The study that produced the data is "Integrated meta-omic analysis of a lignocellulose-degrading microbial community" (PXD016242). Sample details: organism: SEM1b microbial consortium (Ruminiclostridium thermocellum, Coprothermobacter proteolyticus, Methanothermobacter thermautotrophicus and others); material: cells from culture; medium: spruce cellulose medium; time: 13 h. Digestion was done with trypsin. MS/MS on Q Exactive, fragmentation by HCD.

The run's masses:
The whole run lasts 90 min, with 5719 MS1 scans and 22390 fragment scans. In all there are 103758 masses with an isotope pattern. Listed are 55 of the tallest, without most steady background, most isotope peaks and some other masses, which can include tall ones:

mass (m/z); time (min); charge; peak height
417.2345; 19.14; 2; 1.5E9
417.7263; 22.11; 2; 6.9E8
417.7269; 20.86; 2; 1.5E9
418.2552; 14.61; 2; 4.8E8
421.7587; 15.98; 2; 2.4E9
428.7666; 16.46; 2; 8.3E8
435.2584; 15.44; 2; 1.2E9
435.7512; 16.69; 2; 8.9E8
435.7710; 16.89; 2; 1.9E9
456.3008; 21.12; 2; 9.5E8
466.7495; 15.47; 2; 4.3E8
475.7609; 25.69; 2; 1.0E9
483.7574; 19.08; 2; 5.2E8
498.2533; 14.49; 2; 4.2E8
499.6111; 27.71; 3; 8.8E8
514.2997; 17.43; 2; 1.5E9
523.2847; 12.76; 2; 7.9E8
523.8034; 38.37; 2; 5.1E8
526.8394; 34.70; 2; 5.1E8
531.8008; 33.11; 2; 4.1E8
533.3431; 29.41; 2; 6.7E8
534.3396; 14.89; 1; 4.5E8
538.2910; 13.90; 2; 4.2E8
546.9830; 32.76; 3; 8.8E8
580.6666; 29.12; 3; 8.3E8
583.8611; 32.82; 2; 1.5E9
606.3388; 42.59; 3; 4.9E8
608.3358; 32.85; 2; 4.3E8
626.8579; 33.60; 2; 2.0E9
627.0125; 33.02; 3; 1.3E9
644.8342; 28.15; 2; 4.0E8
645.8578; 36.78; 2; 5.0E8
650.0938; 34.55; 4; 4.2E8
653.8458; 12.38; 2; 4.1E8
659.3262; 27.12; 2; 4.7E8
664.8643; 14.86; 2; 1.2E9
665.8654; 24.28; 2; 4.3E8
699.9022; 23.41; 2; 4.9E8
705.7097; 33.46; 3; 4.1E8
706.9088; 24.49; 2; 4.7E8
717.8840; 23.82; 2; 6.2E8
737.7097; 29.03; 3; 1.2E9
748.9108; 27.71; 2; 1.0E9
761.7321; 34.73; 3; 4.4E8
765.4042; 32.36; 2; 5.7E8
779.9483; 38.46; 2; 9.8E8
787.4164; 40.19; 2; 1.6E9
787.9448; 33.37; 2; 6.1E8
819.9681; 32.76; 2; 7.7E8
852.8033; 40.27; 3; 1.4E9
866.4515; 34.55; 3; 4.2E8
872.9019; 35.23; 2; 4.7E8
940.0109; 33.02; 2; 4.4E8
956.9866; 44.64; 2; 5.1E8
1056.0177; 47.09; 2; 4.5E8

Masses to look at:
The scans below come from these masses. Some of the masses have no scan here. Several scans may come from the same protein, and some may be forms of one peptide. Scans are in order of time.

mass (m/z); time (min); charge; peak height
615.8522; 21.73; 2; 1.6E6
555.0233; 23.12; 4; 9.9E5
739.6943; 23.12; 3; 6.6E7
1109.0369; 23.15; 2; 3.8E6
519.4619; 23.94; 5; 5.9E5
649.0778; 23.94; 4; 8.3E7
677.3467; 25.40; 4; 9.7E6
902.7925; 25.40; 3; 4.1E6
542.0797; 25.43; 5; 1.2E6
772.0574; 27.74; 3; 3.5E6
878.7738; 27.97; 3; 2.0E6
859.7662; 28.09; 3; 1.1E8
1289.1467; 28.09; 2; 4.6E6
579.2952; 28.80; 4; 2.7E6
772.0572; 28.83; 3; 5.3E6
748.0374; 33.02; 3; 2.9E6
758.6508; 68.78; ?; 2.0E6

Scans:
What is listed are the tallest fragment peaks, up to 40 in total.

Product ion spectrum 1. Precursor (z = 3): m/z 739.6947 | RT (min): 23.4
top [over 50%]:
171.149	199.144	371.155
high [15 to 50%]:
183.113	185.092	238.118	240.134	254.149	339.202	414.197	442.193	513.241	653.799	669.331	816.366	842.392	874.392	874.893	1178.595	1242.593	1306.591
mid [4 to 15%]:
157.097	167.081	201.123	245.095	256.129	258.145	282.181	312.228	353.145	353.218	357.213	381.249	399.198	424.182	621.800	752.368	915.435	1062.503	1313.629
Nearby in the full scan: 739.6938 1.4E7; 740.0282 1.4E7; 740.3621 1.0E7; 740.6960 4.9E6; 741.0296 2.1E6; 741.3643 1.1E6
Identified fragments: y3 +HDK = 399.198 | y4 +N = 513.241 | y6 +GV = 669.331 | y7 +M(ox) = 816.366 | y8 +V = 915.435 | y9 +F = 1062.503 | y11 +PM(ox) = 1306.591 | y11 2+ = 653.799 | y16 2+ = 874.392 | b2 +VV = 199.144 | b3 +I = 312.228 | y7-CH4SO = 752.368 | y11-CH4SO = 1242.593 | y11-CH4SO 2+ = 621.800 | y12-CH4SO = 1313.629 | y16-CH4SO 2+ = 842.392 | b4-H2O = 381.249 | a2 = 171.149 | internal GV = 157.097 | internal PS-H2O = 167.081 | internal IS-H2O = 183.113 | internal PS = 185.092 | internal IS = 201.123 | internal SAP-H2O = 238.118 | internal PM(ox) = 245.095 | internal SAP = 256.129 | internal PSAD = 371.155 | internal PSADA = 442.193 | y16 2+ isotope = 874.893
What it could be:
1. VVISAPSADAPM(ox)FVM(ox)GVNHDK	firm, 99%

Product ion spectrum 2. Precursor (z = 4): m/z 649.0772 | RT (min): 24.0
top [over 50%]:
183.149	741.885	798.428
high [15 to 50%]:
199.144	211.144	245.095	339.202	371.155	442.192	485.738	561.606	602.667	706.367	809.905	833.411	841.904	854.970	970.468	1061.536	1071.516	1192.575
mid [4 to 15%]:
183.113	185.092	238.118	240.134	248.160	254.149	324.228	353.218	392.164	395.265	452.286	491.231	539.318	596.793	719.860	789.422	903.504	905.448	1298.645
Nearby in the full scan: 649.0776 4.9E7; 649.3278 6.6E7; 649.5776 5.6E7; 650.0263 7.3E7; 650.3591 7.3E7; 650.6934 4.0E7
Compared with scan 1, this peptide measures about 376.22 Da heavier. The peaks in common include scan 1's b2. Shifted by that mass, divided by the ion's charge: scan 1's y7 to 1192.575 (y10 here), y11 2+ to 841.904 (y14 2+ here).
Identified fragments: y2 +TK = 248.160 | y4 +KY = 539.318 | y7 +NHD = 905.448 | y9 +GV = 1061.536 | y10 +M = 1192.575 | y10 2+ = 596.793 | y12 2+ +FV = 719.860 | y14 2+ +PM(ox) = 841.904 | y14 3+ = 561.606 | b2 +VV = 199.144 | b19 2+ = 970.468 | y14-CH4SO 2+ = 809.905 | b5-H2O = 452.286 | internal PSAD = 371.155 | internal PM(ox)F = 392.164 | internal PSADA = 442.192 | internal PM(ox)FV = 491.231
What it could be:
1. VVISAPSADAPM(ox)FVMGVNHDKYTK	good, 90%

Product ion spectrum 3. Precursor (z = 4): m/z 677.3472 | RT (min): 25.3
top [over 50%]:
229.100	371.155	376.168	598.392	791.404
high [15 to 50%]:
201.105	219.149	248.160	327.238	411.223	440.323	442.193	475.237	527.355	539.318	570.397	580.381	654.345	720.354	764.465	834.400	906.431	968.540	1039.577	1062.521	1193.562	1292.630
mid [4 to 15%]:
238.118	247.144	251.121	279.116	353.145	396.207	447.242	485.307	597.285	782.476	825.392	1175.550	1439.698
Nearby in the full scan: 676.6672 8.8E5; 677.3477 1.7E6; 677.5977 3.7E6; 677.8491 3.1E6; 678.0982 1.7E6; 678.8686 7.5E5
Identified fragments: y2 +TK = 248.160 | y3 +Y = 411.223 | y4 +K = 539.318 | y5 +D = 654.345 | y6 +H = 791.404 | y6 2+ = 396.207 | y7 +N(deam) = 906.431 | y9 +GV = 1062.521 | y10 +M = 1193.562 | y10 2+ = 597.285 | y11 +V = 1292.630 | y12 +F = 1439.698 | y12 2+ = 720.354 | y14 2+ +PM = 834.400 | b3 +KVV = 327.238 | b4 +I = 440.323 | b5 +S = 527.355 | b6 +A = 598.392 | b8 +PS = 782.476 | b10 +AD = 968.540 | b11 +A = 1039.577 | y10-H2O = 1175.550 | y14-H2O 2+ = 825.392 | b6-H2O = 580.381 | b8-H2O = 764.465 | a6 = 570.397 | internal PM-CO = 201.105 | internal FV-CO = 219.149 | internal PM = 229.100 | internal FV = 247.144 | internal MF-CO = 251.121 | internal MF = 279.116 | internal PSAD = 371.155 | internal PMF = 376.168 | internal PSADA = 442.193 | internal PMFV = 475.237
What it could be:
1. KVVISAPSADAPMFVMGVN(deam)HDKYTK	firm, 99%

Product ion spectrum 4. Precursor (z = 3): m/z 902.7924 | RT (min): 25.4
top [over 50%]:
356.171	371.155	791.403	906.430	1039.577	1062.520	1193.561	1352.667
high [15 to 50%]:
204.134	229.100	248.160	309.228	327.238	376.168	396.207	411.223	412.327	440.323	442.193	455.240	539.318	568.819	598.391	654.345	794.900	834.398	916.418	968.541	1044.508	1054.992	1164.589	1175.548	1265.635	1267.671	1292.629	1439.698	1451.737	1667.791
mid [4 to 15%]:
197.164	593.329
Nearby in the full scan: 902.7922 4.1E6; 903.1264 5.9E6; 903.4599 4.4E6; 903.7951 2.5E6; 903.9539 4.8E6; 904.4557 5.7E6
The same neutral mass as scan 3, at another charge and at about the same time. The peaks in common include scan 3's y6, y6 2+, y7, y9, y10, y11, y12 and y14 2+.
Identified fragments: y2 +TK = 248.160 | y3 +Y = 411.223 | y4 +K = 539.318 | y5 +D = 654.345 | y6 +H = 791.403 | y6 2+ = 396.207 | y7 +N(deam) = 906.430 | y9 +GV = 1062.520 | y10 +M = 1193.561 | y11 +V = 1292.629 | y12 +F = 1439.698 | y14 +PM = 1667.791 | y14 2+ = 834.398 | y19 2+ = 1054.992 | b3 +KVV = 327.238 | b4 +I = 440.323 | b6 +SA = 598.391 | b10 = 968.541 | b11 +A = 1039.577 | b12 2+ +P = 568.819 | b13 +M = 1267.671 | y9-H2O = 1044.508 | y10-H2O = 1175.548 | b3-H2O = 309.228 | a4 = 412.327 | internal PM = 229.100 | internal PSAD = 371.155 | internal PMF = 376.168 | internal PSADA = 442.193
What it could be:
1. KVVISAPSADAPMFVMGVN(deam)HDKYTK	firm, 99%

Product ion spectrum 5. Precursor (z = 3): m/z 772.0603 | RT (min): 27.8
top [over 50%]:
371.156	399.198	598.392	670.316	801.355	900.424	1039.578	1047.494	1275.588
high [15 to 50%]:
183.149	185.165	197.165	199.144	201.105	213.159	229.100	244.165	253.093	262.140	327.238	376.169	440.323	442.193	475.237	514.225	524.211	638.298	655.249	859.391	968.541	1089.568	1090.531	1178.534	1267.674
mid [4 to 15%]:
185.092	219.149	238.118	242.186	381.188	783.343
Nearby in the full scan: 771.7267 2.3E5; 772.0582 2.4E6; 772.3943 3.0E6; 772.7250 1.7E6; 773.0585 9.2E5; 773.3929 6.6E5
Relative to scan 4, the neutral mass is about 392.20 Da lighter. Shared peaks include scan 4's b3, b4, b6, b10, b11 and b13. Moved by the same mass: scan 4's y6 to 399.198 (y3 here), y7 to 514.225 (y4 here), y9 to 670.316 (y6 here), y10 to 801.355 (y7 here), y11 to 900.424 (y8 here).
Identified fragments: y2 +DK = 262.140 | y3 +H = 399.198 | y4 +N(deam) = 514.225 | y6 +GV = 670.316 | y7 +M = 801.355 | y8 +V = 900.424 | y9 +F = 1047.494 | y10 +M = 1178.534 | y11 +P = 1275.588 | y11 2+ = 638.298 | b3 +KVV = 327.238 | b4 +I = 440.323 | b6 +SA = 598.392 | b10 = 968.541 | b11 +A = 1039.578 | b13 +PM = 1267.674 | y3-H2O = 381.188 | y7-H2O = 783.343 | internal PS = 185.092 | internal VI-CO = 185.165 | internal VV = 199.144 | internal PM-CO = 201.105 | internal VI = 213.159 | internal PM = 229.100 | internal N(deam)H = 253.093 | internal PSAD = 371.156 | internal PMF = 376.169 | internal PSADA = 442.193 | internal PMFV = 475.237
What it could be:
1. KVVISAPSADAPMFVMGVN(deam)HDK	firm, 99%

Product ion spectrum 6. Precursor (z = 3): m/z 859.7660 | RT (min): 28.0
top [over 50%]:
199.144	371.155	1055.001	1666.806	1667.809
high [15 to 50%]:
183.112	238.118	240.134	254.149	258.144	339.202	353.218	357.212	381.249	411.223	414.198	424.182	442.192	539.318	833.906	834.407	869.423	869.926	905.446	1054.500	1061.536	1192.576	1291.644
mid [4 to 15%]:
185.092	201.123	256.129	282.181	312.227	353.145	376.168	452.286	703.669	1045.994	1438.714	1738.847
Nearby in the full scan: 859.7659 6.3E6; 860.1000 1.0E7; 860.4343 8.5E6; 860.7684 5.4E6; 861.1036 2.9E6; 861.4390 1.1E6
Against scan 2, the neutral mass is about 16.00 Da lighter. Shared peaks include that scan's b2, y4, y7, y9 and y10. Moved by the same mass, divided by the ion's charge: scan 2's y14 2+ to 833.906.
Identified fragments: y3 +YTK = 411.223 | y4 +K = 539.318 | y7 +NHD = 905.446 | y9 +GV = 1061.536 | y10 +M = 1192.576 | y11 +V = 1291.644 | y12 +F = 1438.714 | y14 +PM = 1666.806 | y14 2+ = 833.906 | y15 2+ +A = 869.423 | y19 2+ = 1054.500 | b2 +VV = 199.144 | b3 +I = 312.227 | y19-NH3 2+ = 1045.994 | b4-H2O = 381.249 | b5-H2O = 452.286 | internal IS-H2O = 183.112 | internal PS = 185.092 | internal IS = 201.123 | internal SAP-H2O = 238.118 | internal SAP = 256.129 | internal PSAD = 371.155 | internal PMF = 376.168 | internal PSADA = 442.192 | y14 2+ isotope = 834.407 | y15 2+ isotope = 869.926 | y19 2+ isotope = 1055.001 | y14 isotope = 1667.809
What it could be:
1. VVISAPSADAPMFVMGVNHDKYTK	firm, 99%

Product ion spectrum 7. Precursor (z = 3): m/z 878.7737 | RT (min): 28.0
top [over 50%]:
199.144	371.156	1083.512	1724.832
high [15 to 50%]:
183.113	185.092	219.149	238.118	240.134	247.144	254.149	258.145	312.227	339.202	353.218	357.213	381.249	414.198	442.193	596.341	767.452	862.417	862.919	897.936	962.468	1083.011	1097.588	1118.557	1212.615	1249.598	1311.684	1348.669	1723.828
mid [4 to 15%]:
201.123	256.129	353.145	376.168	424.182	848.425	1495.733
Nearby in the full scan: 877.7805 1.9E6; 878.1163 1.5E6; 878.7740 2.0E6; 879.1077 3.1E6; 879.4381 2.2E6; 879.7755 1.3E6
Relative to scan 6, this peptide measures about 57.02 Da heavier. Shared peaks include that scan's b2 and b3. Shifted by that mass: scan 6's y4 to 596.341, y7 to 962.468, y9 to 1118.557, y10 to 1249.598, y11 to 1348.669.
Identified fragments: y4 = 596.341 | y6 +HD = 848.425 | y7 +N = 962.468 | y9 +GV = 1118.557 | y10 +M = 1249.598 | y11 +V = 1348.669 | y12 +F = 1495.733 | y14 +PM = 1723.828 | y14 2+ = 862.417 | y15 2+ +A = 897.936 | y19 2+ = 1083.011 | b2 +VV = 199.144 | b3 +I = 312.227 | b4-H2O = 381.249 | internal SAP-H2O = 238.118 | internal SAP = 256.129 | internal PSAD = 371.156 | internal PMF = 376.168 | internal PSADA = 442.193 | y14 2+ isotope = 862.919 | y19 2+ isotope = 1083.512 | y14 isotope = 1724.832
What it could be:
1. VVISAPSADAPMFVMGVNHDK(cam)YTK	tentative, 60%
2. VVISAPSADAPMFVMGVNH(cam)DKYTK	speculative, 5%

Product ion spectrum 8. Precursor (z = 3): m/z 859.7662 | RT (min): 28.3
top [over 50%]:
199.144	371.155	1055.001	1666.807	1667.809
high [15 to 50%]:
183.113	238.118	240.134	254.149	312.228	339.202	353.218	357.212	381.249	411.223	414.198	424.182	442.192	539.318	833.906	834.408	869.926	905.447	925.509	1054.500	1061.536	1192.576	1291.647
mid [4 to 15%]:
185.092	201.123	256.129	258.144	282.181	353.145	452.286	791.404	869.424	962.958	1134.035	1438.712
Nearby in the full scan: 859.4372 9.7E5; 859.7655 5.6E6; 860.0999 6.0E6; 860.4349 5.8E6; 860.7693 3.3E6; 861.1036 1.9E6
The same precursor as scan 6 and at about the same time. Shared peaks include that scan's y9, y10, y11, y12, y14, y14 2+, y15 2+ and y19 2+.
Identified fragments: y3 +YTK = 411.223 | y4 +K = 539.318 | y6 +HD = 791.404 | y7 +N = 905.447 | y9 +GV = 1061.536 | y10 +M = 1192.576 | y11 +V = 1291.647 | y12 +F = 1438.712 | y14 +PM = 1666.807 | y14 2+ = 833.906 | y15 2+ +A = 869.424 | y19 2+ = 1054.500 | b2 +VV = 199.144 | b3 +I = 312.228 | b4-H2O = 381.249 | b5-H2O = 452.286 | internal IS-H2O = 183.113 | internal PS = 185.092 | internal IS = 201.123 | internal SAP-H2O = 238.118 | internal SAP = 256.129 | internal PSAD = 371.155 | internal PSADA = 442.192 | y14 2+ isotope = 834.408 | y15 2+ isotope = 869.926 | y19 2+ isotope = 1055.001 | y14 isotope = 1667.809
What it could be:
1. VVISAPSADAPMFVMGVNHDKYTK	firm, 99%

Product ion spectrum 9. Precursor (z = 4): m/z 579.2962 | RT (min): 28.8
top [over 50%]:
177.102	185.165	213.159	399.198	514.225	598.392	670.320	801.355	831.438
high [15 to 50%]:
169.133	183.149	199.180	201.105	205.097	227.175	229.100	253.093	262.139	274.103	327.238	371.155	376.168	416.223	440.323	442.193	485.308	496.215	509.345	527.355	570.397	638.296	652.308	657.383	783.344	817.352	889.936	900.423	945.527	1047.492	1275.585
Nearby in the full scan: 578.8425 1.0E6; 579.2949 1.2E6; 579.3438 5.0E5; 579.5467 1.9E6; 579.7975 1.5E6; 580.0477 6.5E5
Same neutral mass as scan 5, in a different charge state. The peaks in common include that scan's y3, y4, y6, y7, y8, y9, y11 and y11 2+.
Identified fragments: y2 +DK = 262.139 | y3 +H = 399.198 | y4 +N(deam) = 514.225 | y6 +GV = 670.320 | y7 +M = 801.355 | y8 +V = 900.423 | y9 +F = 1047.492 | y11 +PM = 1275.585 | y11 2+ = 638.296 | b3 +KVV = 327.238 | b4 +I = 440.323 | b5 +S = 527.355 | b6 +A = 598.392 | y4-H2O = 496.215 | y6-H2O = 652.308 | y7-H2O = 783.344 | b5-H2O = 509.345 | a6 = 570.397 | internal VI-CO = 185.165 | internal PM-CO = 201.105 | internal VI = 213.159 | internal PM = 229.100 | internal N(deam)H = 253.093 | internal SAD = 274.103 | internal PSAD = 371.155 | internal PMF = 376.168 | internal PSADA = 442.193
What it could be:
1. KVVISAPSADAPMFVMGVN(deam)HDK	firm, 99%

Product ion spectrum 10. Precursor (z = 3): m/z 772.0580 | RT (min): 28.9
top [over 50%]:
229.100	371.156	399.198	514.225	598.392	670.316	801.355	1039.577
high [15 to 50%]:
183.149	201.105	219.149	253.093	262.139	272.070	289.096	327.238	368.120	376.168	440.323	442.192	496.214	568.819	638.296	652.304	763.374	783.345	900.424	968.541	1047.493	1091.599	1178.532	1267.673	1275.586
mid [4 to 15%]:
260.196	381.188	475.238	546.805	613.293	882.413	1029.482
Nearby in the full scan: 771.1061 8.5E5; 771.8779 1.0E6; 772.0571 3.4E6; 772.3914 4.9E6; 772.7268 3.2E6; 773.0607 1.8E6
Same neutral mass as scan 9, at another charge and at about the same time. Recurring here: scan 9's y3, y4, y6, y7, y8, y9, y11 and y11 2+.
Identified fragments: y2 +DK = 262.139 | y3 +H = 399.198 | y4 +N(deam) = 514.225 | y5 +V = 613.293 | y6 +G = 670.316 | y7 +M = 801.355 | y8 +V = 900.424 | y9 +F = 1047.493 | y10 +M = 1178.532 | y11 +P = 1275.586 | y11 2+ = 638.296 | b3 +KVV = 327.238 | b4 +I = 440.323 | b6 +SA = 598.392 | b10 = 968.541 | b11 +A = 1039.577 | b12 2+ +P = 568.819 | b13 +M = 1267.673 | y3-H2O = 381.188 | y4-H2O = 496.214 | y6-H2O = 652.304 | y7-H2O = 783.345 | y8-H2O = 882.413 | y9-H2O = 1029.482 | internal PM-CO = 201.105 | internal PM = 229.100 | internal N(deam)H = 253.093 | internal N(deam)HD = 368.120 | internal PSAD = 371.156 | internal PMF = 376.168 | internal PSADA = 442.192 | internal PMFV = 475.238
What it could be:
1. KVVISAPSADAPMFVMGVN(deam)HDK	firm, 99%

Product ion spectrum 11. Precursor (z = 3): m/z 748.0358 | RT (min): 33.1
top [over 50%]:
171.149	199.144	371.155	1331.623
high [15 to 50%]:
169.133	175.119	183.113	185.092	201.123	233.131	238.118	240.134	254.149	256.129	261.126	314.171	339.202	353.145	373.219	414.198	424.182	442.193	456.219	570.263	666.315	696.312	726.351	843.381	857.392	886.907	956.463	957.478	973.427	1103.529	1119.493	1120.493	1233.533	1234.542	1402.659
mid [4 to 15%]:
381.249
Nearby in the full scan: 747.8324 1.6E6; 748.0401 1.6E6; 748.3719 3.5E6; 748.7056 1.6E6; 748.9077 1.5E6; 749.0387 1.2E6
Against scan 1, this peptide measures about 25.02 Da heavier. The peaks in common include that scan's b2. Shifted by that mass, divided by the ion's charge: scan 1's y11 to 1331.623, y11 2+ to 666.315, y16 2+ to 886.907.
Identified fragments: y3 +H(cam)DK = 456.219 | y4 +N = 570.263 | y6 +GV = 726.351 | y7 +M = 857.392 | y8 +V = 956.463 | y9 +F = 1103.529 | y11 +PM = 1331.623 | y11 2+ = 666.315 | y12 +A = 1402.659 | y16 2+ = 886.907 | b2 +VV = 199.144 | b4-H2O = 381.249 | a2 = 171.149 | internal IS-H2O = 183.113 | internal PS = 185.092 | internal IS = 201.123 | internal SAP-H2O = 238.118 | internal SAP = 256.129 | internal PSAD = 371.155 | internal PSADA = 442.193
What it could be:
1. VVISAPSADAPMFVMGVNH(cam)DK	fair, 65%

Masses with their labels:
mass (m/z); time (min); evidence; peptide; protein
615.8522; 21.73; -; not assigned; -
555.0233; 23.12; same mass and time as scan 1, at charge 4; VVISAPSADAPM(ox)FVM(ox)GVNHDK; Glyceraldehyde-3-phosphate dehydrogenase (A3DBP9)
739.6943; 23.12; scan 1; VVISAPSADAPM(ox)FVM(ox)GVNHDK; Glyceraldehyde-3-phosphate dehydrogenase (A3DBP9)
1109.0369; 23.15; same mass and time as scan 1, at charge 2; VVISAPSADAPM(ox)FVM(ox)GVNHDK; Glyceraldehyde-3-phosphate dehydrogenase (A3DBP9)
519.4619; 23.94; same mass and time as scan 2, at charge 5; VVISAPSADAPM(ox)FVMGVNHDKYTK; Glyceraldehyde-3-phosphate dehydrogenase (A3DBP9)
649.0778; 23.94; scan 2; VVISAPSADAPM(ox)FVMGVNHDKYTK; Glyceraldehyde-3-phosphate dehydrogenase (A3DBP9)
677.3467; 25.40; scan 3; KVVISAPSADAPMFVMGVN(deam)HDKYTK; Glyceraldehyde-3-phosphate dehydrogenase (A3DBP9)
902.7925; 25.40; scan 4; KVVISAPSADAPMFVMGVN(deam)HDKYTK; Glyceraldehyde-3-phosphate dehydrogenase (A3DBP9)
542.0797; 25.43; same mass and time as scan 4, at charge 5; KVVISAPSADAPMFVMGVN(deam)HDKYTK; Glyceraldehyde-3-phosphate dehydrogenase (A3DBP9)
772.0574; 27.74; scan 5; KVVISAPSADAPMFVMGVN(deam)HDK; Glyceraldehyde-3-phosphate dehydrogenase (A3DBP9)
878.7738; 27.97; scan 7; VVISAPSADAPMFVMGVNHDK(cam)YTK (uncertain); Glyceraldehyde-3-phosphate dehydrogenase (A3DBP9), if the peptide is right
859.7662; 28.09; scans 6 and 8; VVISAPSADAPMFVMGVNHDKYTK; Glyceraldehyde-3-phosphate dehydrogenase (A3DBP9)
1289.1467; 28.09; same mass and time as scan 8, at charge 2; VVISAPSADAPMFVMGVNHDKYTK; Glyceraldehyde-3-phosphate dehydrogenase (A3DBP9)
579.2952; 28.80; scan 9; KVVISAPSADAPMFVMGVN(deam)HDK; Glyceraldehyde-3-phosphate dehydrogenase (A3DBP9)
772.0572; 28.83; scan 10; KVVISAPSADAPMFVMGVN(deam)HDK; Glyceraldehyde-3-phosphate dehydrogenase (A3DBP9)
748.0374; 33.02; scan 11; VVISAPSADAPMFVMGVNH(cam)DK (uncertain); Glyceraldehyde-3-phosphate dehydrogenase (A3DBP9), if the peptide is right
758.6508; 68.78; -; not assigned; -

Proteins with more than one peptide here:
- Scans 1, 2, 3, 4, 5, 6, 8, 9 and 10: 4 peptides of Glyceraldehyde-3-phosphate dehydrogenase (Cthe_0137, A3DBP9, Acetivibrio thermocellus). These scans cover residues 117-141 of its 336 residues. Scans 7 and 11 may belong here too.